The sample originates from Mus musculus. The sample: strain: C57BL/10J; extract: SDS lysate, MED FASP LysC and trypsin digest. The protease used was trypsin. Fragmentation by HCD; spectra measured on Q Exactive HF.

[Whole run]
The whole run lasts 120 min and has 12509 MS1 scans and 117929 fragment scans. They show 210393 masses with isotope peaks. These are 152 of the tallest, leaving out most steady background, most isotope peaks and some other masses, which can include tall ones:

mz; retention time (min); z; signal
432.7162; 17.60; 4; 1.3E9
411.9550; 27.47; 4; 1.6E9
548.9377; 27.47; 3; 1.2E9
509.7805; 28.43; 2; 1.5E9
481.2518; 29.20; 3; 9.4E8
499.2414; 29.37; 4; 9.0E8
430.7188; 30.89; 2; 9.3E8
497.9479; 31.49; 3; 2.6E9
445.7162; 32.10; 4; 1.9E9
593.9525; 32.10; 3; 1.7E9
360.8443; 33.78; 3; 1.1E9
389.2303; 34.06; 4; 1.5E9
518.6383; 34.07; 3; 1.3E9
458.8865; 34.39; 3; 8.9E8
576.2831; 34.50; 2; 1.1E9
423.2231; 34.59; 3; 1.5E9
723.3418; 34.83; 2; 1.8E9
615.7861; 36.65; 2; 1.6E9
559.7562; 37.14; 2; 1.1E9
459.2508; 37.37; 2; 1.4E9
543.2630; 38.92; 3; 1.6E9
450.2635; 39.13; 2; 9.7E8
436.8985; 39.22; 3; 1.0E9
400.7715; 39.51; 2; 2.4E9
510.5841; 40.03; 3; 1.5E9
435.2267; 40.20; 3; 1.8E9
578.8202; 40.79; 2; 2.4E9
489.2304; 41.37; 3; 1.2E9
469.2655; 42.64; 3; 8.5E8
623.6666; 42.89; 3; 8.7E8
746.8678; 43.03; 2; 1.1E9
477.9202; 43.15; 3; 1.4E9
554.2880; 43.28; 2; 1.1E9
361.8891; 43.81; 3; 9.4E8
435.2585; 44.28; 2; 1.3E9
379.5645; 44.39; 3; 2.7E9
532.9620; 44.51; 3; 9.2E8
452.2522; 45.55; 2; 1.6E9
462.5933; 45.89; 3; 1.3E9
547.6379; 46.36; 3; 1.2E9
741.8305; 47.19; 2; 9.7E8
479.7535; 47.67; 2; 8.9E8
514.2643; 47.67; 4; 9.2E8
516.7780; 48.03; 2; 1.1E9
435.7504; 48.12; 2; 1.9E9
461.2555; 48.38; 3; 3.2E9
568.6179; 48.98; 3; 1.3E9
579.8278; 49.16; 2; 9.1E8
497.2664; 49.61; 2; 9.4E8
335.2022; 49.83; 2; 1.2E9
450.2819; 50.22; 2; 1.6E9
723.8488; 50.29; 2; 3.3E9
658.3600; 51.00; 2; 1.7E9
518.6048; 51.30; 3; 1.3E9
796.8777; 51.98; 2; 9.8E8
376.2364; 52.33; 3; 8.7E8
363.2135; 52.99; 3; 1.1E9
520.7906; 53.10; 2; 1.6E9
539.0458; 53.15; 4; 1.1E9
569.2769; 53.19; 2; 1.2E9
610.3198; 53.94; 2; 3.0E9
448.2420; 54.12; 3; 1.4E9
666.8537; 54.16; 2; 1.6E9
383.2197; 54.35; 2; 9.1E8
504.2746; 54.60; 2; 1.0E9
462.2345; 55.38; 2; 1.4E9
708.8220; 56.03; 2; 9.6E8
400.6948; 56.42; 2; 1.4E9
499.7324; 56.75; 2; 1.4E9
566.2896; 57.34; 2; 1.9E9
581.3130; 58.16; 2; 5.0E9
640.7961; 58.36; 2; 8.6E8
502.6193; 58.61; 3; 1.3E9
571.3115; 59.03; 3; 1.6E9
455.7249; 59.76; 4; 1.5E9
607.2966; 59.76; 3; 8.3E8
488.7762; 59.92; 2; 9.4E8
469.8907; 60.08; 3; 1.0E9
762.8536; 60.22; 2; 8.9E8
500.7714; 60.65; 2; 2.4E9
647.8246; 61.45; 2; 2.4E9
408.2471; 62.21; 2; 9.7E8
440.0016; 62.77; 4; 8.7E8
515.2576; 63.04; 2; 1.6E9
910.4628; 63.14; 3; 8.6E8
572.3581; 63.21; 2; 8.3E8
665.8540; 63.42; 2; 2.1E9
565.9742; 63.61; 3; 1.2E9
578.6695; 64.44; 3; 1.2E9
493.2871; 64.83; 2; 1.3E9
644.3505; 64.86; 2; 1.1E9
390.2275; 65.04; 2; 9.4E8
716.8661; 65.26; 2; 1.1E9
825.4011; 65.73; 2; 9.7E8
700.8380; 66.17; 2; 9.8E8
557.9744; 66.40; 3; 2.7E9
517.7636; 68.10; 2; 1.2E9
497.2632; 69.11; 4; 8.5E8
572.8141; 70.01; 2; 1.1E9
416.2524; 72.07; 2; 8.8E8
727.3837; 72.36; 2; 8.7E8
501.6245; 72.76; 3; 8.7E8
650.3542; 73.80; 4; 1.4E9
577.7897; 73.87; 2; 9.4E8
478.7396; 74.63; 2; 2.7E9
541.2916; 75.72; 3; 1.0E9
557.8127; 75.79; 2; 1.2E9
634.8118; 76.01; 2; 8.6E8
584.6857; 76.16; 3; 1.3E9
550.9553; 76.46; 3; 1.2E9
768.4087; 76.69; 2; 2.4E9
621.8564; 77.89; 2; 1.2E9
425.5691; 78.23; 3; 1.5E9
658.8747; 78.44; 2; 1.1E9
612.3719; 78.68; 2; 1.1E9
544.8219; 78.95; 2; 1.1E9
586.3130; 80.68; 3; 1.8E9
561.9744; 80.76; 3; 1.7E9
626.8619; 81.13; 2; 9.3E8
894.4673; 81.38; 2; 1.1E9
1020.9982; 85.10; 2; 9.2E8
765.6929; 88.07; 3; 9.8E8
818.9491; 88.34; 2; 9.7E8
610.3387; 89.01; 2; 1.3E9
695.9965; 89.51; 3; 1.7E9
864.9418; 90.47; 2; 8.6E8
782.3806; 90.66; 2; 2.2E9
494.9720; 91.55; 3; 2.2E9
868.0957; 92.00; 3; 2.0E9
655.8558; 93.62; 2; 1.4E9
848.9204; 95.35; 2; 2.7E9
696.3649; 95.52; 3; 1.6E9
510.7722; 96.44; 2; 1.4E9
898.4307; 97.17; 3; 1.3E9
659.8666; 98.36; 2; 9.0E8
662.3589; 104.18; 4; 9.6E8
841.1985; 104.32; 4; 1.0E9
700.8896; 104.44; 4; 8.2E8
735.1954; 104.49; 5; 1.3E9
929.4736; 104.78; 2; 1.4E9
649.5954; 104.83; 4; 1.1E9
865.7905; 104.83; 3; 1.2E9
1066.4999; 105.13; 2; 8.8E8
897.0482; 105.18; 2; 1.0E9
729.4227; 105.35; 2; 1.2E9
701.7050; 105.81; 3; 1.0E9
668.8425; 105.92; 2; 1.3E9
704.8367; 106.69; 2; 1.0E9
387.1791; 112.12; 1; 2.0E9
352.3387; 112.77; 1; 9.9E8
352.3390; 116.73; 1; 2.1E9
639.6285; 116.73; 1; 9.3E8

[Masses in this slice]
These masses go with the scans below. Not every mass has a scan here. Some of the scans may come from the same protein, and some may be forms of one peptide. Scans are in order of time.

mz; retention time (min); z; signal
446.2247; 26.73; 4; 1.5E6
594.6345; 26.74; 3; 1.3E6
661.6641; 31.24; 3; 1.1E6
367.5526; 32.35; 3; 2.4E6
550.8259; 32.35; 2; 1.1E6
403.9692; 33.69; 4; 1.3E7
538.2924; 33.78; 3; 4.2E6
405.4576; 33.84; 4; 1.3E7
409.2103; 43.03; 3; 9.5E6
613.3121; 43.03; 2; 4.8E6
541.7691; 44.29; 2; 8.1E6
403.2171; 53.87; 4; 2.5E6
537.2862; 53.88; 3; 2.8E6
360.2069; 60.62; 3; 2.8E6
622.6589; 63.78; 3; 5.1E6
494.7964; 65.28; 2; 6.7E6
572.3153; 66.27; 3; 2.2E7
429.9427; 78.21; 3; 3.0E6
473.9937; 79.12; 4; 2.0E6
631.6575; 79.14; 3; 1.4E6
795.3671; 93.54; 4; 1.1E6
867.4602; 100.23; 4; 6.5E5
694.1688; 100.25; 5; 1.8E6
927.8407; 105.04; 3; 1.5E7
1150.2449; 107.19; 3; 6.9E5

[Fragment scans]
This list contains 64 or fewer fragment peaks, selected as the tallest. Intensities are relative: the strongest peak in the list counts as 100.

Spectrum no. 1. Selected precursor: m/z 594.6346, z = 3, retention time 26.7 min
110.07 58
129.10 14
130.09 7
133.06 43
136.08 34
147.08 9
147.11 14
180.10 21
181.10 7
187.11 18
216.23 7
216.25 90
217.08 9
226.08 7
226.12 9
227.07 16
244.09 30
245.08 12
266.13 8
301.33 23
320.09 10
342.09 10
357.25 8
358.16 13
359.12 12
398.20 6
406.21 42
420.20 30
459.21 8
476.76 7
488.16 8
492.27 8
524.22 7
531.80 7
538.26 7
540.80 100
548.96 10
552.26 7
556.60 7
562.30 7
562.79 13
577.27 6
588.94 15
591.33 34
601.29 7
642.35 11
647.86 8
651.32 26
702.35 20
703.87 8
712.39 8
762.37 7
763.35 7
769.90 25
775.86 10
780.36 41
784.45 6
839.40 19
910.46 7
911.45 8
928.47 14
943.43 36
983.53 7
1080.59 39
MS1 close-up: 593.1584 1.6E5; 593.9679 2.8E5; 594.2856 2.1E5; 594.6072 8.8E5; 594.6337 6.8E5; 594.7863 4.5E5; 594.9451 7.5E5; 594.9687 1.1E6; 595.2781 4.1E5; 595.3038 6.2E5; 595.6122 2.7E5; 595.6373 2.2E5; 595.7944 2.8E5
Ions assigned: 110.07 [immonium H]; 129.10 [y_1-H2O+]; 130.09 [y_1-NH3+]; 147.11 [y_1+]; 226.08 [b_2-H2O+]; 226.12 [int. PGA]; 227.07 [b_2-NH3+]; 244.09 [b_2+]; 266.13 [int. AGH]; 342.09 [b_3-NH3+]; 358.16 [int. DEL]; 359.12 [b_3+]; 459.21 [int. DELT]; 488.16 [b_4+]; 492.27 [y_10++]; 531.80 [y_11-H2O++]; 540.80 [y_11++]; 591.33 [y_12++]; 647.86 [y_13++]; 703.87 [y_14-NH3++]; 712.39 [y_14++]; 769.90 [y_15++]; 784.45 [y_7+]; 983.53 [y_10+]; 1080.59 [y_11+]
Possible sequences:
- DQDELTPGAAGHSRVTK (confidence 90%)
Protein: Scaffold attachment factor B2 (Safb2, Q80YR5)

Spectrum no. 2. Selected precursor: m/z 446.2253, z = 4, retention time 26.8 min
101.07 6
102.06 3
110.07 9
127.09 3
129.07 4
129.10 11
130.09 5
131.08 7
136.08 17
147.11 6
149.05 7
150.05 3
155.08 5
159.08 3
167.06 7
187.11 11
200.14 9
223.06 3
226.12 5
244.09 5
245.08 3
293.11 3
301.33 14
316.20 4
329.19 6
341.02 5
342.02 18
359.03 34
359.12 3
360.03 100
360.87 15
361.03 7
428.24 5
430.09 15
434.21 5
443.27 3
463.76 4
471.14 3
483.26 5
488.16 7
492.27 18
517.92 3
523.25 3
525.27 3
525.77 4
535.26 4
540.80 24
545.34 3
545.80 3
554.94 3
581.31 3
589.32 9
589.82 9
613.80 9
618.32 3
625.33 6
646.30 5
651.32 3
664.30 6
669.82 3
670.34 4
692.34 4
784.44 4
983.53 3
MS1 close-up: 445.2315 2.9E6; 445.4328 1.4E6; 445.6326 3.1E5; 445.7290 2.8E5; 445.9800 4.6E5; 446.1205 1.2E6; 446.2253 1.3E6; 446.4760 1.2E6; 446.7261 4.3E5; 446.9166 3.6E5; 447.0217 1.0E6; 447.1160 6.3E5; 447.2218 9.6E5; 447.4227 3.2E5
Same neutral mass as scan 1, in a different charge state and at about the same time. Recurring here: that scan's b_2+, b_3+, b_4+, y_1+, y_7+, y_10+, y_10++ and y_11++.
Ions assigned: 101.07 [immonium Q]; 102.06 [immonium E]; 110.07 [immonium H]; 129.10 [y_1-H2O+]; 130.09 [y_1-NH3+]; 147.11 [y_1+]; 226.12 [int. PGA]; 244.09 [b_2+]; 359.12 [b_3+]; 360.87 [y_11+++]; 428.24 [y_8++]; 463.76 [y_9++]; 471.14 [b_4-NH3+]; 488.16 [b_4+]; 492.27 [y_10++]; 540.80 [y_11++]; 784.44 [y_7+]; 983.53 [y_10+]
Possible sequences:
- DQDELTPGAAGHSRVTK (confidence 99%)
Protein: Scaffold attachment factor B2 (Safb2, Q80YR5)

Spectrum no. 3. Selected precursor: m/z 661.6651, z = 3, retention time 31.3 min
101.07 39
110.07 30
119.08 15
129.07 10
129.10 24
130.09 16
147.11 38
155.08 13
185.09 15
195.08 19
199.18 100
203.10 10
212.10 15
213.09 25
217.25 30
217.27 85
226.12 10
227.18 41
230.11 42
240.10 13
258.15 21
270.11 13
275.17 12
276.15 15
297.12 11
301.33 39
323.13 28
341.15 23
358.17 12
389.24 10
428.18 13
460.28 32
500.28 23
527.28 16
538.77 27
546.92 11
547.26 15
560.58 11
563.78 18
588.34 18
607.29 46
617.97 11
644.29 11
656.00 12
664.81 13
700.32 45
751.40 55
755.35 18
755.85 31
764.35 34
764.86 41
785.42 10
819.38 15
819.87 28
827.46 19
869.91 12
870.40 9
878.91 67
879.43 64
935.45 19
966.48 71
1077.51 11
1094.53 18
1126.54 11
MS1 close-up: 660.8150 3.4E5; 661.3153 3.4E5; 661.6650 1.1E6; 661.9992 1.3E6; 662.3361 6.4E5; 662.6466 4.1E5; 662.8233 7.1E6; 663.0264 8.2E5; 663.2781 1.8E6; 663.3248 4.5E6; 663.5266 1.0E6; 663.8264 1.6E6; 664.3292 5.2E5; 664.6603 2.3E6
Ions assigned: 101.07 [immonium Q]; 129.10 [y_1-H2O+]; 130.09 [y_1-NH3+]; 147.11 [y_1+]; 199.18 [a_2+]; 227.18 [b_2+]; 258.15 [y_2-NH3+]; 275.17 [y_2+]; 358.17 [int. TQQ]; 500.28 [y_4+]; 563.78 [y_9++]; 607.29 [y_10++]; 664.81 [y_11++]; 700.32 [y_12++]; 755.35 [y_13-H2O++]; 755.85 [y_13-NH3++]; 764.35 [y_13++]; 764.86 [y_13++ M+1]; 785.42 [y_6+]; 819.38 [y_14-H2O++]; 819.87 [y_14-NH3++]; 870.40 [y_15-NH3++]; 878.91 [y_15++]; 935.45 [y_16++]; 1126.54 [y_9+]
Possible sequences:
- LLTQQADSPEDREPQQK (confidence 99%)
Protein: Zinc phosphodiesterase ELAC protein 2 (Elac2, Q80Y81)

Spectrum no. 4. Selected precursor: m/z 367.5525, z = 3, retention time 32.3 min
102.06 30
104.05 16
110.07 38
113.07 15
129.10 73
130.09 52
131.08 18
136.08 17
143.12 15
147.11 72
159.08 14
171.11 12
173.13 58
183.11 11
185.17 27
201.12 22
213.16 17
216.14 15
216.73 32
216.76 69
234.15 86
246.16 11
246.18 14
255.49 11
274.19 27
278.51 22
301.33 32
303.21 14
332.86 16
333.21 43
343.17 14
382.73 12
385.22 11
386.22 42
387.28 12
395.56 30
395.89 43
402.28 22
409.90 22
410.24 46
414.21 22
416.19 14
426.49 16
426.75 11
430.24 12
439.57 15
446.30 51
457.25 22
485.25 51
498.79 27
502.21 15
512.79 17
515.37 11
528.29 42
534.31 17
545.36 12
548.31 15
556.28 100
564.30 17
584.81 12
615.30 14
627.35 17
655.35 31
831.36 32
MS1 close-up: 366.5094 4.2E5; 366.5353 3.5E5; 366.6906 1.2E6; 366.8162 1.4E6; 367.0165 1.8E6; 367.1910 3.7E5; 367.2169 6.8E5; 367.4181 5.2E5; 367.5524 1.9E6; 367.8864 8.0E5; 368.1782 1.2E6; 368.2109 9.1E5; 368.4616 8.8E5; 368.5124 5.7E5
Ions assigned: 129.10 [y_1-H2O+]; 130.09 [y_1-NH3+]; 147.11 [y_1+]; 216.14 [y_2-H2O+]; 234.15 [y_2+]; 333.21 [y_3+]; 343.17 [b_3+]; 414.21 [b_4+]; 446.30 [y_4+]; 457.25 [a_5+]; 485.25 [b_5+]; 528.29 [a_6+]; 545.36 [y_5+]; 556.28 [b_6+]; 627.35 [a_7+]; 655.35 [b_7+]
Possible sequences:
- ARDAAAVLVSK (confidence 99%)
Protein: Tubulin-specific chaperone D (Tbcd, Q8BYA0)

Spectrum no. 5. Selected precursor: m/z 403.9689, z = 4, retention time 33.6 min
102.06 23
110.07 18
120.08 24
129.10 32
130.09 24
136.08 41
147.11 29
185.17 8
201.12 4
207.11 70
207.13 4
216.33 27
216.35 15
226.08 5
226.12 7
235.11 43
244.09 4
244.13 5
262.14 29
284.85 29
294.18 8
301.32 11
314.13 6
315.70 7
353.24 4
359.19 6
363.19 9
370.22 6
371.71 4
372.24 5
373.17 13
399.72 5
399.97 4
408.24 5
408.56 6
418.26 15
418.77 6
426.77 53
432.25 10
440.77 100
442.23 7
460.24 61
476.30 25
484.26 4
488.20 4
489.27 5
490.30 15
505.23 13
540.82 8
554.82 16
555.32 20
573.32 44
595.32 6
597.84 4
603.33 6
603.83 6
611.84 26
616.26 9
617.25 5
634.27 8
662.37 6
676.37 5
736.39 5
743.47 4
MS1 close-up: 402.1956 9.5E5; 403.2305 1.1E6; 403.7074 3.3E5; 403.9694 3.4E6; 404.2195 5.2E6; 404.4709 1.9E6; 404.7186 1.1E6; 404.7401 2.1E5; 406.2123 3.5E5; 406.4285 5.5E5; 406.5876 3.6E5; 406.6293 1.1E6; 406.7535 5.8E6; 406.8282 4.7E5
Ions assigned: 102.06 [immonium E]; 110.07 [immonium H]; 120.08 [immonium F]; 129.10 [y_1-H2O+]; 130.09 [y_1-NH3+]; 147.11 [y_1+]; 244.13 [y_2-H2O+]; 262.14 [y_2+]; 294.18 [b_7+++]; 315.70 [b_5++]; 370.22 [b_9+++]; 372.24 [b_6++]; 373.17 [y_3-H2O+]; 399.72 [precursor-NH3++++]; 399.97 [precursor-NH3++++ M+1]; 408.24 [b_10+++]; 432.25 [b_7-NH3++]; 440.77 [b_7++]; 488.20 [y_4-NH3+]; 489.27 [y_12+++]; 490.30 [b_8++]; 505.23 [y_4+]; 554.82 [b_9++]; 555.32 [b_9++ M+1]; 603.33 [b_10-NH3++]; 603.83 [b_10-NH3++ M+1]; 611.84 [b_10++]; 616.26 [y_5-H2O+]; 617.25 [y_5-NH3+]; 634.27 [y_5+]; 676.37 [b_11++]; 743.47 [b_6+]
Possible sequences:
- FGRIRLHVENEDK (confidence 99%)
Protein: Coatomer subunit delta (Arcn1, Q5XJY5)

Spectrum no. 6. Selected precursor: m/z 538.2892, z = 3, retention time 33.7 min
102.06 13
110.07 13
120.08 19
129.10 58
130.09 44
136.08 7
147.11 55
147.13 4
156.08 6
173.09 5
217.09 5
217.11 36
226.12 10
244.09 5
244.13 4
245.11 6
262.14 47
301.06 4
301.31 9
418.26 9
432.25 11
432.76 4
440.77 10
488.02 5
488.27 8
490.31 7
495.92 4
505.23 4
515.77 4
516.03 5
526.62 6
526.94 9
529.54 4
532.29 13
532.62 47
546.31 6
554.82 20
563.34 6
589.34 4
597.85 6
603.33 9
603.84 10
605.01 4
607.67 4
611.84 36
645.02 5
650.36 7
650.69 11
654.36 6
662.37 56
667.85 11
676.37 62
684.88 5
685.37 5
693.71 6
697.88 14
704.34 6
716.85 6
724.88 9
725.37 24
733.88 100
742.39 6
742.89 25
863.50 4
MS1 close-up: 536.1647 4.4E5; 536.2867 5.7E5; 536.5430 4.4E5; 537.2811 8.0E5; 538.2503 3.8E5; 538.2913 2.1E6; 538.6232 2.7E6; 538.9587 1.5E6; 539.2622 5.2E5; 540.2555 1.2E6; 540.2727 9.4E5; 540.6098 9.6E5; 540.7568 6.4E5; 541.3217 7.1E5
Same neutral mass as scan 5, in a different charge state and at about the same time. Recurring here: that scan's b_7++, b_8++, b_9++, b_10++, b_11++, y_1+, y_2+ and y_4+.
Ions assigned: 102.06 [immonium E]; 110.07 [immonium H]; 120.08 [immonium F]; 129.10 [y_1-H2O+]; 130.09 [y_1-NH3+]; 147.11 [y_1+]; 244.09 [int. EN]; 244.13 [y_2-H2O+]; 245.11 [y_2-NH3+]; 262.14 [y_2+]; 432.25 [b_7-NH3++]; 440.77 [b_7++]; 490.31 [b_8++]; 505.23 [y_4+]; 532.29 [precursor-H2O+++]; 532.62 [precursor-NH3+++]; 546.31 [b_9-NH3++]; 554.82 [b_9++]; 603.33 [b_10-NH3++]; 603.84 [b_10-NH3++ M+1]; 611.84 [b_10++]; 667.85 [b_11-NH3++]; 676.37 [b_11++]; 725.37 [b_12-NH3++]; 733.88 [b_12++]; 863.50 [b_7-NH3+]
Possible sequences:
- FGRIRLHVENEDK (confidence 99%)
Protein: Coatomer subunit delta (Arcn1, Q5XJY5)

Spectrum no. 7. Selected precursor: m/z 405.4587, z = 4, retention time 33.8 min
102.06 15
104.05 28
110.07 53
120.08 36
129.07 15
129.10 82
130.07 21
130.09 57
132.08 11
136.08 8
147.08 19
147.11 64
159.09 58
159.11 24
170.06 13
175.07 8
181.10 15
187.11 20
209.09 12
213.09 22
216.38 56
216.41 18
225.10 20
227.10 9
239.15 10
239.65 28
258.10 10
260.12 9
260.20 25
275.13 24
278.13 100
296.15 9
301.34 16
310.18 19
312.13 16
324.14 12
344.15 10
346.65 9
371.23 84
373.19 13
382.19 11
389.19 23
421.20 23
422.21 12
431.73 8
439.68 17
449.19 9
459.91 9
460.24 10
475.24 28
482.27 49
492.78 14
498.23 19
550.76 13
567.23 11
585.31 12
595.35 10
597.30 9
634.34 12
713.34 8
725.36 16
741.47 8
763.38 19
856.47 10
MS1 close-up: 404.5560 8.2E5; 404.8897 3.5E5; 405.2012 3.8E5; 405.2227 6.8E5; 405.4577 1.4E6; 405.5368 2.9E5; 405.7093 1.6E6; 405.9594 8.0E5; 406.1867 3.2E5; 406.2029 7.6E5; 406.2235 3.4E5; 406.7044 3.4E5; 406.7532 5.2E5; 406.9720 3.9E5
Ions assigned: 102.06 [immonium E]; 110.07 [immonium H]; 129.10 [y_1-H2O+]; 130.09 [y_1-NH3+]; 147.08 [a_2+]; 147.11 [y_1+]; 159.09 [immonium W]; 175.07 [b_2+]; 225.10 [b_4++]; 260.20 [y_2+]; 312.13 [b_3+]; 346.65 [b_6++]; 371.23 [y_6++]; 439.68 [b_8++]; 449.19 [b_4+]; 482.27 [int. VRPE]; 492.78 [y_9++]; 741.47 [y_6+]
Possible sequences:
- SSHHWGADVRPELK (confidence 99%)
Protein: Stearoyl-CoA desaturase 2 (Scd2, P13011)

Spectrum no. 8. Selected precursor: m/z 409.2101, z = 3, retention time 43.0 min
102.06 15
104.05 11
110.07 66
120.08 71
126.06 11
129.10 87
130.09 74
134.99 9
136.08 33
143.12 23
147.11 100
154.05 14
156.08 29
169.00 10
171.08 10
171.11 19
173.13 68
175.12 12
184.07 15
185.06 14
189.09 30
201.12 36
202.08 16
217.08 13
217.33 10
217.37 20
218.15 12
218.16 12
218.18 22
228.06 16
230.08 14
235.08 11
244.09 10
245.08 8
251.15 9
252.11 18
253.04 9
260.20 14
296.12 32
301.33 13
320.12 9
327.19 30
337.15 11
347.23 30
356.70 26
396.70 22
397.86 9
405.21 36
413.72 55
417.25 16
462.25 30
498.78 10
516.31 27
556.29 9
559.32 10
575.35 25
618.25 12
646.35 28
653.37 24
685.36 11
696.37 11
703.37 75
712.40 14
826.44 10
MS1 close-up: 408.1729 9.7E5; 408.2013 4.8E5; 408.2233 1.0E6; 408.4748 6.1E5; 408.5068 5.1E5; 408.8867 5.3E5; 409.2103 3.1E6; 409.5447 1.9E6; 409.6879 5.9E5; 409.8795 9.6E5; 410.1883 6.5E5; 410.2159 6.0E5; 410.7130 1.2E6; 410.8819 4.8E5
Ions assigned: 102.06 [immonium E]; 110.07 [immonium H]; 175.12 [y_1+]; 189.09 [a_2+]; 217.08 [b_2+]; 327.19 [y_5++]; 417.25 [y_3+]; 516.31 [y_4+]; 653.37 [y_5+]
Possible sequences:
- SEDGALHVIER (confidence 85%)
Protein: SEC14-like protein 1 (Sec14l1, A8Y5H7)

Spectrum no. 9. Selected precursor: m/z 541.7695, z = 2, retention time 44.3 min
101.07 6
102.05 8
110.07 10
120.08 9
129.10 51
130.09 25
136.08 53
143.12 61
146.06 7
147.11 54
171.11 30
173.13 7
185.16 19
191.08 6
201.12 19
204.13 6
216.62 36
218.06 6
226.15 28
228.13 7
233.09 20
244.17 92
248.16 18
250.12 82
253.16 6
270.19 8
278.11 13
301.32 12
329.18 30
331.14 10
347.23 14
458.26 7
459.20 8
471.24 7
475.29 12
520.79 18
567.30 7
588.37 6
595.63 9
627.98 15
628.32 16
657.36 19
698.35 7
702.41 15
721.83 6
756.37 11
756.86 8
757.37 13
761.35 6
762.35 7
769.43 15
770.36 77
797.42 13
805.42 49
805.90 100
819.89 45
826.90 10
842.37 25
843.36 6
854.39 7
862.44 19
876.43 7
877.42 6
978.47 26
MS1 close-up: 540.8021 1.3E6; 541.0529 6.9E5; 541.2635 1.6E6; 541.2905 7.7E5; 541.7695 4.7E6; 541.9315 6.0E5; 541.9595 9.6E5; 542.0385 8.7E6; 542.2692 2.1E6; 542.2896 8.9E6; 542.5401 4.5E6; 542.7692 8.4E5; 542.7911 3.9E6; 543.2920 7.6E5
Ions assigned: 101.07 [immonium Q]; 129.10 [y_1-H2O+]; 130.09 [y_1-NH3+]; 136.08 [immonium Y]; 147.11 [y_1+]; 248.16 [y_2+]; 250.12 [a_2+]; 278.11 [b_2+]; 329.18 [int. QVT]; 331.14 [int. CNI]; 347.23 [y_3+]; 458.26 [y_4-NH3+]; 459.20 [int. CNIQ]; 475.29 [y_4+]; 588.37 [y_5+]; 702.41 [y_6+]; 805.42 [y_7+]
Possible sequences:
- NYCNIQVTK (confidence 99%)
Protein: Coatomer subunit delta (Arcn1, Q5XJY5)

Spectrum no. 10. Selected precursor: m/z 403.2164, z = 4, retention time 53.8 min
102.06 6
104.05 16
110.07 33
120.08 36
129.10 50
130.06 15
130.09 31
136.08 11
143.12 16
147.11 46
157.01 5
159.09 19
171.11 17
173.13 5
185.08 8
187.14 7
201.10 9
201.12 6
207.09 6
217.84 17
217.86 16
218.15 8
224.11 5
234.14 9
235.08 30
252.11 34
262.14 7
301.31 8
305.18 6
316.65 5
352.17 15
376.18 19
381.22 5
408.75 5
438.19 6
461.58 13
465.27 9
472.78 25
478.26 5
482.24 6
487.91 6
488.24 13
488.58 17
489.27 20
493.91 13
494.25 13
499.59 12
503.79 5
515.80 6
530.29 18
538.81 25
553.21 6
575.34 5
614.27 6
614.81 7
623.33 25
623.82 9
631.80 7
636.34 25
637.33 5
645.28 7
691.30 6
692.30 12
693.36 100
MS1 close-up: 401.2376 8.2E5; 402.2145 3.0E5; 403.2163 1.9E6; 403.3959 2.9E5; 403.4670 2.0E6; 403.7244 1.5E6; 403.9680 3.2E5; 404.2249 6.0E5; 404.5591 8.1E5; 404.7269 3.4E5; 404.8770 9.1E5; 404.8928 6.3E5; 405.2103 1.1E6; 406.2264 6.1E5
Ions assigned: 102.06 [immonium E]; 110.07 [immonium H]; 129.10 [y_1-H2O+]; 130.09 [y_1-NH3+]; 147.11 [y_1+]; 159.09 [immonium W]; 201.12 [y_2-NH3+]; 218.15 [y_2+]; 305.18 [y_3+]; 408.75 [y_7++]; 438.19 [int. NHW]; 461.58 [y_12+++]; 472.78 [y_9++]; 499.59 [y_13+++]; 530.29 [y_10++]; 553.21 [int. NHWD]; 614.81 [y_11-NH3++]; 623.33 [y_11++]
Possible sequences:
- INHWDGAIRELSAK (confidence 99%)
Protein: Tubulin-specific chaperone D (Tbcd, Q8BYA0)
Probably mixed in: IGFLNDK (2+, m/z 403.72): 171.11 [b_2+]; 262.14 [y_2+]; 376.18 [y_3+]; 489.27 [y_4+]; 636.34 [y_5+]; 693.36 [y_6+]

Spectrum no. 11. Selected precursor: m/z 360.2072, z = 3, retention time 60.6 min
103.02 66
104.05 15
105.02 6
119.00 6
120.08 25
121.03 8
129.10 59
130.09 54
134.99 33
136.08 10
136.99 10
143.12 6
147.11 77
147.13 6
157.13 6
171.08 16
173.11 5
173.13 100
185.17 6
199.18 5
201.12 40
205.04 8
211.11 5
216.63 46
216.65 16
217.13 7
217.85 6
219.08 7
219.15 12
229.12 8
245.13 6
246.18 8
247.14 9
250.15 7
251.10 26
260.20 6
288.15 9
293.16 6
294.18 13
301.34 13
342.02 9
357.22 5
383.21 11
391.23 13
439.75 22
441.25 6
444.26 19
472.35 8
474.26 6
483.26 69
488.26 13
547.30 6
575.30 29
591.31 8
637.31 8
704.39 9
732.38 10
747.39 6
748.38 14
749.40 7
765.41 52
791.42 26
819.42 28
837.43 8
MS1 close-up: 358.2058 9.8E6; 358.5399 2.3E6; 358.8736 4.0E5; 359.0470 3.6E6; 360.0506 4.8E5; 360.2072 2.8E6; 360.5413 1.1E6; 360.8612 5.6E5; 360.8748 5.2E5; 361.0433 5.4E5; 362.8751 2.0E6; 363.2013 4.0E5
Ions assigned: 104.05 [immonium M]; 120.08 [immonium F]; 129.10 [y_1-H2O+]; 130.09 [y_1-NH3+]; 147.11 [y_1+]; 173.13 [a_2+]; 201.12 [b_2+]; 217.13 [int. PF-CO]; 245.13 [int. PF]; 288.15 [int. RM]; 294.18 [y_2+]; 357.22 [int. LSR]; 383.21 [y_6++]; 391.23 [y_3+]; 439.75 [y_7++]; 444.26 [int. SLSR]; 474.26 [y_8-H2O++]; 483.26 [y_8++]; 488.26 [int. LSRM]; 747.39 [y_6-H2O+]; 748.38 [y_6-NH3+]; 765.41 [y_6+]
Possible sequences:
- LSLSRMPFK (confidence 99%)
Protein: Tubulin-specific chaperone D (Tbcd, Q8BYA0)

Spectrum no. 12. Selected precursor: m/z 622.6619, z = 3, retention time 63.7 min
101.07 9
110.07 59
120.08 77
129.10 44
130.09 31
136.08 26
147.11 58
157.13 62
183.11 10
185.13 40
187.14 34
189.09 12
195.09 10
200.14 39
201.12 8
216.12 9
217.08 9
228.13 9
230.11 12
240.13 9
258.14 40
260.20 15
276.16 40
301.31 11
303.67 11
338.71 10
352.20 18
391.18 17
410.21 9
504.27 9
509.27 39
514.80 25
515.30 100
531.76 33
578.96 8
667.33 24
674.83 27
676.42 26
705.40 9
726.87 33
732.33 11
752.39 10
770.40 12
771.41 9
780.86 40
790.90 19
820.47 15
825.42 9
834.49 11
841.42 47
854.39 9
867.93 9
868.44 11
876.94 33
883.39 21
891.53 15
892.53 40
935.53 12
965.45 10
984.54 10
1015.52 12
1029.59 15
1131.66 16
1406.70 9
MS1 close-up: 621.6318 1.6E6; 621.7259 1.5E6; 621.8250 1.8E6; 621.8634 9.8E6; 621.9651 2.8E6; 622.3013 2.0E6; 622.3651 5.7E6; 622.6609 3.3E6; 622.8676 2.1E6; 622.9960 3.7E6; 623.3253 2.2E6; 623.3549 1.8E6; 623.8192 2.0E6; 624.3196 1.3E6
Ions assigned: 101.07 [immonium Q]; 129.10 [y_1-H2O+]; 130.09 [y_1-NH3+]; 136.08 [immonium Y]; 147.11 [y_1+]; 157.13 [a_2+]; 185.13 [b_2+]; 258.14 [y_2-H2O+]; 276.16 [y_2+]; 391.18 [y_3+]; 504.27 [y_4+]; 667.33 [y_5+]; 726.87 [y_12++]; 771.41 [b_7+]; 790.90 [y_13++]; 841.42 [y_14++]; 867.93 [y_15-H2O++]; 868.44 [y_15-H2O++ M+1]; 876.94 [y_15++]; 965.45 [y_8-NH3+]
Possible sequences:
- LATQSNRLVTDYLDEK (confidence 90%)
Protein: Tubulin-specific chaperone D (Tbcd, Q8BYA0)

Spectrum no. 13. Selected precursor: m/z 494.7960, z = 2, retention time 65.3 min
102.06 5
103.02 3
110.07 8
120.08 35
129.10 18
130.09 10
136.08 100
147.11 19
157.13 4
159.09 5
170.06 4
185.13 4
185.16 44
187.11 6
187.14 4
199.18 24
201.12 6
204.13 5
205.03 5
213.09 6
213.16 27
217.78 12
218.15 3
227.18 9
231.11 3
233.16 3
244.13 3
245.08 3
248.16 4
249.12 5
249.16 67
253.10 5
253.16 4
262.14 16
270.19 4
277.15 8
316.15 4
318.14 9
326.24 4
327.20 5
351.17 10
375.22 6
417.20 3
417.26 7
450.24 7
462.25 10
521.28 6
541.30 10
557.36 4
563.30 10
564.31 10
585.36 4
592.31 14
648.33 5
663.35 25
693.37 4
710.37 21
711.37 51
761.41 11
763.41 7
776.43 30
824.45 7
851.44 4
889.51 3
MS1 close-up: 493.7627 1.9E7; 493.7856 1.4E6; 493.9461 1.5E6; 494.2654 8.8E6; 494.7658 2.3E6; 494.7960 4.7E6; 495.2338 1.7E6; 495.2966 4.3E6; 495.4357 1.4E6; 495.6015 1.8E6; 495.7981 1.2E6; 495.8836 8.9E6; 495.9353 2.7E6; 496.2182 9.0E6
Ions assigned: 129.10 [y_1-H2O+]; 130.09 [y_1-NH3+]; 147.11 [y_1+]; 185.16 [a_2+]; 213.16 [b_2+]; 248.16 [y_2+]; 326.24 [b_3+]; 327.20 [int. LAAA]; 351.17 [y_3+]; 450.24 [y_4+]; 592.31 [y_6+]; 663.35 [y_7+]; 776.43 [y_8+]; 889.51 [y_9+]
Possible sequences:
- VLLAAAVCTK (confidence 99%)
Protein: Coatomer subunit delta (Arcn1, Q5XJY5)

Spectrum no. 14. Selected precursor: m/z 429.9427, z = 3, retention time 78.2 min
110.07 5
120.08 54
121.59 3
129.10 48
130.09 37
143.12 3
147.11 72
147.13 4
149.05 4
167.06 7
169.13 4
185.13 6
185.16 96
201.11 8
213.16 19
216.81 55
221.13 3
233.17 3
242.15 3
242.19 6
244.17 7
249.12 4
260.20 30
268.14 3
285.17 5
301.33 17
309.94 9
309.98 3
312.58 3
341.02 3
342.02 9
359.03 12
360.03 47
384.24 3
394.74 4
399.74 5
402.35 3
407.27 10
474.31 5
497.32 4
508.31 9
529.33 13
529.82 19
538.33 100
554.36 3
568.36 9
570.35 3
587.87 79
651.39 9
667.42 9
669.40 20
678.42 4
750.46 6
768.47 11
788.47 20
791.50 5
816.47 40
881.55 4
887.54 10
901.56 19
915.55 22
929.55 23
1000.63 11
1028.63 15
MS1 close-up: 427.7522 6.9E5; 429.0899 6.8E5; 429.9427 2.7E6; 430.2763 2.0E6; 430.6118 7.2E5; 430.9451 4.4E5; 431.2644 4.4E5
Ions assigned: 120.08 [immonium F]; 129.10 [y_1-H2O+]; 130.09 [y_1-NH3+]; 147.11 [y_1+]; 185.16 [a_2+]; 213.16 [b_2+]; 221.13 [int. TF-CO]; 242.19 [y_2-H2O+]; 249.12 [int. TF]; 260.20 [y_2+]; 285.17 [int. QR]; 407.27 [y_3+]; 474.31 [y_8++]; 497.32 [b_4+]; 508.31 [y_4+]; 529.33 [y_9-H2O++]; 529.82 [y_9-NH3++]; 538.33 [y_9++]; 587.87 [y_10++]; 667.42 [b_6+]; 678.42 [y_6+]; 791.50 [y_7+]; 881.55 [b_8+]; 1000.63 [a_9+]; 1028.63 [b_9+]
Possible sequences:
- LVQRLGLTFLK (confidence 99%)
Protein: Tubulin-specific chaperone D (Tbcd, Q8BYA0)

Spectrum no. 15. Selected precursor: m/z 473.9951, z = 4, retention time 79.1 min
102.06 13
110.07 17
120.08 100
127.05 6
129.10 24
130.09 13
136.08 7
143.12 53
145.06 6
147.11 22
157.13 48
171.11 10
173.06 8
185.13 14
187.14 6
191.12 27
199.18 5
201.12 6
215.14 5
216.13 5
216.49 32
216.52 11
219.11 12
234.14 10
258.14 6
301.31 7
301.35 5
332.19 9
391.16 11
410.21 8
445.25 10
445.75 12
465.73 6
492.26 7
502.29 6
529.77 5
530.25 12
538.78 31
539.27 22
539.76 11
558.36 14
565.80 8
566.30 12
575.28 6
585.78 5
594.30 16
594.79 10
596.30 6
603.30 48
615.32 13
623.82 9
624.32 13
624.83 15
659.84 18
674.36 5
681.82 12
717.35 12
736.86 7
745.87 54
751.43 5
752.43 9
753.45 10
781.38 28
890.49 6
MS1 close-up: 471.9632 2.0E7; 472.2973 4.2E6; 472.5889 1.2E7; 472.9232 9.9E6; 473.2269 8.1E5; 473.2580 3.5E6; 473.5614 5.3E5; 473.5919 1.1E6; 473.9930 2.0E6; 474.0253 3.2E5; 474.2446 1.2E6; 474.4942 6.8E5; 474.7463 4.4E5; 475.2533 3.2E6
Ions assigned: 102.06 [immonium E]; 120.08 [immonium F]; 129.10 [y_1-H2O+]; 130.09 [y_1-NH3+]; 145.06 [int. GD-CO]; 147.11 [y_1+]; 157.13 [a_2+]; 173.06 [int. GD]; 185.13 [b_2+]; 191.12 [int. FA-CO]; 219.11 [int. FA]; 258.14 [y_2-H2O+]; 332.19 [b_3+]; 391.16 [int. FAGD]; 529.77 [y_8-H2O++]; 538.78 [y_8++]; 575.28 [b_6+]; 594.30 [y_9-H2O++]; 594.79 [y_9-NH3++]; 603.30 [y_9++]; 659.84 [y_10++]; 717.35 [y_11++]; 736.86 [y_12-H2O++]; 745.87 [y_12++]; 781.38 [y_13++]
Possible sequences:
- ALFAGDIEEMVERREK (confidence 99%)
Protein: Zinc phosphodiesterase ELAC protein 2 (Elac2, Q80Y81)

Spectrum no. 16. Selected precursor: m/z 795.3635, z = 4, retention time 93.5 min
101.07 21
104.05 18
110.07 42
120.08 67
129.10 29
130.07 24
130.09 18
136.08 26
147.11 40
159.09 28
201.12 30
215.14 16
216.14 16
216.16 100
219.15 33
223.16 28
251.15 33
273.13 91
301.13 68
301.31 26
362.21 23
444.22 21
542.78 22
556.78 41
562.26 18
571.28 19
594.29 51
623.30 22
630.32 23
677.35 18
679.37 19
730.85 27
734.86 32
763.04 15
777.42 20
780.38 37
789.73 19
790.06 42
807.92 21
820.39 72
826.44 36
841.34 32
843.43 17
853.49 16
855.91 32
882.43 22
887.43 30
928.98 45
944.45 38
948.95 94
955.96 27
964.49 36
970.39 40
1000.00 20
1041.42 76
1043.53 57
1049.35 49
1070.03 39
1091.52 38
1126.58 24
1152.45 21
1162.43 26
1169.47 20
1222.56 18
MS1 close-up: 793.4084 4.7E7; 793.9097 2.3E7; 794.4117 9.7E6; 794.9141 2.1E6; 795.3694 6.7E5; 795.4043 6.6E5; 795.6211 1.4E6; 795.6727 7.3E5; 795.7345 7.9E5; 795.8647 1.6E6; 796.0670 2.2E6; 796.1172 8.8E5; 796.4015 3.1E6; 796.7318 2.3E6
Ions assigned: 101.07 [immonium Q]; 110.07 [immonium H]; 120.08 [immonium F]; 129.10 [y_1-H2O+]; 130.09 [y_1-NH3+]; 147.11 [y_1+]; 223.16 [a_2+]; 251.15 [b_2+]; 594.29 [b_5+]; 623.30 [y_5+]; 677.35 [b_12++]; 734.86 [b_13++]; 820.39 [b_15++]; 841.34 [y_7+]; 855.91 [b_16++]; 882.43 [b_17-H2O++]; 948.95 [b_18++]; 970.39 [y_8+]; 1041.42 [y_9+]; 1152.45 [y_10-NH3+]; 1169.47 [y_10+]
Possible sequences:
- HIDIDPNNAHILDGNAADLQAECDAFEEK (confidence 90%)
Protein: Glucosamine-6-phosphate deaminase 2 (Gnpda2, Q9CRC9)
Probably mixed in: DMHGDSEYNIMFGPDICGPGTK (3+, m/z 795.34): 562.26 [y_6+]; 887.43 [y_9+]; 944.45 [y_10+]; 1091.52 [y_11+]; 1222.56 [y_12+]

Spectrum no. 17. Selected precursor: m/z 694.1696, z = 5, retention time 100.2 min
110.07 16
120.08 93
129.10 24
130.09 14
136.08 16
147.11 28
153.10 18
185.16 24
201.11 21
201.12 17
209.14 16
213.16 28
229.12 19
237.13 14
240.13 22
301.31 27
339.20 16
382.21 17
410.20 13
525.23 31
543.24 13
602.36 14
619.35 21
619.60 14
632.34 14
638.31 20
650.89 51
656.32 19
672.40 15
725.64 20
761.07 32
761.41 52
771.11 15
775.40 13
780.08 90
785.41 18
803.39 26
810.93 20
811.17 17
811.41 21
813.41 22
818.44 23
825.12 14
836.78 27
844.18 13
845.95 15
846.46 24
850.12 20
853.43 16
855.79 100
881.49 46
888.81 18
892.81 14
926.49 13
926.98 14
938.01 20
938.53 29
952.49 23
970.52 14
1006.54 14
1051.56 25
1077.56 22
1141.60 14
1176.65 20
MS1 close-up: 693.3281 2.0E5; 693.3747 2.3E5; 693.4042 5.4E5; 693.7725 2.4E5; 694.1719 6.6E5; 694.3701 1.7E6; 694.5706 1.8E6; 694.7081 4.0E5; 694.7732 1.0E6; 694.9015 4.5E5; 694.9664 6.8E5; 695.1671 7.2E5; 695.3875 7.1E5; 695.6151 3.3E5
Ions assigned: 110.07 [immonium H]; 120.08 [immonium F]; 129.10 [y_1-H2O+]; 130.09 [y_1-NH3+]; 147.11 [y_1+]; 185.16 [int. LV-CO]; 201.12 [int. SL]; 213.16 [int. LV]; 229.12 [int. ID]; 410.20 [b_5-H2O+]; 525.23 [b_6-H2O+]; 543.24 [b_6+]; 602.36 [y_11++]; 638.31 [b_7-H2O+]; 650.89 [y_12++]; 656.32 [b_7+]; 761.07 [y_21+++]; 761.41 [y_21+++ M+1]; 775.40 [a_8+]; 780.08 [y_22+++]; 803.39 [b_8+]; 836.78 [y_24+++]; 845.95 [y_15++]; 846.46 [y_15++ M+1]; 853.43 [b_18++]; 855.79 [y_25+++]; 881.49 [y_16++]; 888.81 [y_26+++]; 938.01 [y_17++]; 1006.54 [y_18++]; 1051.56 [y_30+++]
Possible sequences:
- EAGGIDLFVGGIGPDGHIAFNEPGSSLVSRTRLK (confidence 90%)
Protein: Glucosamine-6-phosphate deaminase 2 (Gnpda2, Q9CRC9)

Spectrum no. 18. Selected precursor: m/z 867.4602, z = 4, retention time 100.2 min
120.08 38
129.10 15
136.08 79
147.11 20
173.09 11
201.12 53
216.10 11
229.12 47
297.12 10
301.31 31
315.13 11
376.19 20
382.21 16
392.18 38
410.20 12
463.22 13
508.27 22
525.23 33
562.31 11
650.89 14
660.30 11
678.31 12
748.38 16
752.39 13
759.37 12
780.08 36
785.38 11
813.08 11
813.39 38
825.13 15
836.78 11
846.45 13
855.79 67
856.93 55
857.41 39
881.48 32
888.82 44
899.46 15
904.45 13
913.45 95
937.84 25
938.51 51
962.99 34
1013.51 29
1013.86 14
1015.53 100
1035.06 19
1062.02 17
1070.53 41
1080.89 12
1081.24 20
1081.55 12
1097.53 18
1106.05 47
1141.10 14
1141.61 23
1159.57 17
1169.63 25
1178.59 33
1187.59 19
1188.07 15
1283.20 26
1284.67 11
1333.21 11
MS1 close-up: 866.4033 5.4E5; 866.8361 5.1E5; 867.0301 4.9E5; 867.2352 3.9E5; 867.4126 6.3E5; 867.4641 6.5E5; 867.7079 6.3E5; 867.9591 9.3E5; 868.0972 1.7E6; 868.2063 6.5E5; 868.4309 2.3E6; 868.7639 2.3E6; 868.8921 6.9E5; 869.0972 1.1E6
The same neutral mass as scan 17, in a different charge state and at about the same time. The peaks in common include scan 17's y_1+, y_12++, y_16++, y_22+++, y_24+++, y_25+++ and y_26+++.
Ions assigned: 120.08 [immonium F]; 129.10 [y_1-H2O+]; 147.11 [y_1+]; 173.09 [a_2+]; 297.12 [b_4-H2O+]; 315.13 [b_4+]; 376.19 [int. DLF]; 410.20 [b_5-H2O+]; 525.23 [b_6-H2O+]; 650.89 [y_12++]; 780.08 [y_22+++]; 785.38 [b_8-H2O+]; 836.78 [y_24+++]; 855.79 [y_25+++]; 881.48 [y_16++]; 888.82 [y_26+++]; 937.84 [y_27+++]; 1013.86 [y_29+++]; 1035.06 [y_19++]; 1141.10 [y_21++]; 1141.61 [y_21++ M+1]; 1169.63 [y_22++]; 1283.20 [y_25++]
Possible sequences:
- EAGGIDLFVGGIGPDGHIAFNEPGSSLVSRTRLK (confidence 90%)
Protein: Glucosamine-6-phosphate deaminase 2 (Gnpda2, Q9CRC9)
Probably mixed in: DLYANTVLSGGTTMYPGIADRMQK (3+, m/z 868.09): 229.12 [b_2+]; 392.18 [b_3+]; 463.22 [b_4+]; 562.31 [y_4+]; 678.31 [b_6+]; 748.38 [y_6+]; 1015.53 [y_9+]; 1178.59 [y_10+]

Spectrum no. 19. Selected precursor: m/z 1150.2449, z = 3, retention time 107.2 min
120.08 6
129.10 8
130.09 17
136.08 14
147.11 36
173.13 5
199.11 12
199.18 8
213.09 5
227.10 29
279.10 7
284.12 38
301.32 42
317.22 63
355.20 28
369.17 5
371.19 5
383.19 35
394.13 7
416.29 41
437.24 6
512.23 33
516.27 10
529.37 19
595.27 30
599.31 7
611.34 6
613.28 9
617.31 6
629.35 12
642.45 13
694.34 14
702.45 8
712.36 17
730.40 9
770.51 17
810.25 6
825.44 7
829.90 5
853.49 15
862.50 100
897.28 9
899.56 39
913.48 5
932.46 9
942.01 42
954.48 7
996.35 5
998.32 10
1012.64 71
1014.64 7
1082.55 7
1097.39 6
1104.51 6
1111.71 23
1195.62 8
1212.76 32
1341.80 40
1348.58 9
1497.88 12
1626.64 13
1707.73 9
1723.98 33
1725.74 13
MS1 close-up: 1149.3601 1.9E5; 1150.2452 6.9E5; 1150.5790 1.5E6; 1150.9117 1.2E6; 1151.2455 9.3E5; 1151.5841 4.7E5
Ions assigned: 129.10 [y_1-H2O+]; 130.09 [y_1-NH3+]; 136.08 [immonium Y]; 147.11 [y_1+]; 199.11 [int. PE-CO]; 199.18 [a_2+]; 227.10 [int. PE]; 279.10 [int. DY]; 284.12 [int. PEG]; 317.22 [y_3+]; 371.19 [int. IEQ]; 383.19 [int. VPEG]; 394.13 [int. DYD]; 416.29 [y_4+]; 512.23 [int. PEGVE]; 516.27 [b_5+]; 529.37 [y_5+]; 611.34 [b_6-H2O+]; 613.28 [int. PEGVET]; 629.35 [b_6+]; 642.45 [y_6+]; 730.40 [b_7+]; 770.51 [y_7+]; 853.49 [y_16-H2O++]; 862.50 [y_16++]; 899.56 [y_8+]; 932.46 [b_9+]; 1012.64 [y_9+]; 1104.51 [b_11+]; 1111.71 [y_10+]; 1212.76 [y_11+]; 1341.80 [y_12+]; 1348.58 [b_13+]; 1497.88 [y_14+]; 1707.73 [b_16-H2O+]; 1723.98 [y_16+]; 1725.74 [b_16+]
Possible sequences:
- LLSDSLTSDGDEDYDVPEGVETVIEQLLVGLK (confidence 99%)
Protein: Tubulin-specific chaperone D (Tbcd, Q8BYA0)

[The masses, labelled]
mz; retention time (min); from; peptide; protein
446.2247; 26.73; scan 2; DQDELTPGAAGHSRVTK; Safb2
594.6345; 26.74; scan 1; DQDELTPGAAGHSRVTK; Safb2
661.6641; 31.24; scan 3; LLTQQADSPEDREPQQK; Elac2
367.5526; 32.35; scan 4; ARDAAAVLVSK; Tbcd
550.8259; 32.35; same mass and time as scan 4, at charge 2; ARDAAAVLVSK; Tbcd
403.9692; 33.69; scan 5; FGRIRLHVENEDK; Arcn1
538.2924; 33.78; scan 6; FGRIRLHVENEDK; Arcn1
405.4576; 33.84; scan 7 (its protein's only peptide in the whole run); SSHHWGADVRPELK; Scd2 (rests on one peptide)
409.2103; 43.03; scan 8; SEDGALHVIER; Sec14l1
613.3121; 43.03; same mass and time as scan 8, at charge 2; SEDGALHVIER; Sec14l1
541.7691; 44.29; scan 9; NYCNIQVTK; Arcn1
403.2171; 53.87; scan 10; INHWDGAIRELSAK; Tbcd
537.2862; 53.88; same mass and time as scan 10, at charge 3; INHWDGAIRELSAK; Tbcd
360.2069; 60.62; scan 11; LSLSRMPFK; Tbcd
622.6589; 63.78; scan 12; LATQSNRLVTDYLDEK; Tbcd
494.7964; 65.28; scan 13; VLLAAAVCTK; Arcn1
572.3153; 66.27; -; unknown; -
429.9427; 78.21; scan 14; LVQRLGLTFLK; Tbcd
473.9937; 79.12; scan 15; ALFAGDIEEMVERREK; Elac2
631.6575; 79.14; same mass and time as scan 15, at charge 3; ALFAGDIEEMVERREK; Elac2
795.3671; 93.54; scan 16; HIDIDPNNAHILDGNAADLQAECDAFEEK; Gnpda2
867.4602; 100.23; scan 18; EAGGIDLFVGGIGPDGHIAFNEPGSSLVSRTRLK; Gnpda2
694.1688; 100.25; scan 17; EAGGIDLFVGGIGPDGHIAFNEPGSSLVSRTRLK; Gnpda2
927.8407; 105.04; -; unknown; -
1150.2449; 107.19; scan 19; LLSDSLTSDGDEDYDVPEGVETVIEQLLVGLK; Tbcd

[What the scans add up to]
- Scans 3 and 15: 2 peptides of Zinc phosphodiesterase ELAC protein 2 (Elac2, Q80Y81). These scans cover residues 765-780 and 790-806 of its 831 residues.
- Scans 4, 10, 11, 12, 14 and 19: 6 peptides of Tubulin-specific chaperone D (Tbcd, Q8BYA0). These scans cover residues 203-213, 300-310, 341-372, 574-587, 637-652 and 689-697 of its 1196 residues.
- Scans 5, 6, 9 and 13: 3 peptides of Coatomer subunit delta (Arcn1, Q5XJY5). These scans cover residues 2-11, 310-322 and 477-485 of its 511 residues.
- Scans 16, 17 and 18: 2 peptides of Glucosamine-6-phosphate deaminase 2 (Gnpda2, Q9CRC9). These scans cover residues 96-124 and 127-160 of its 276 residues.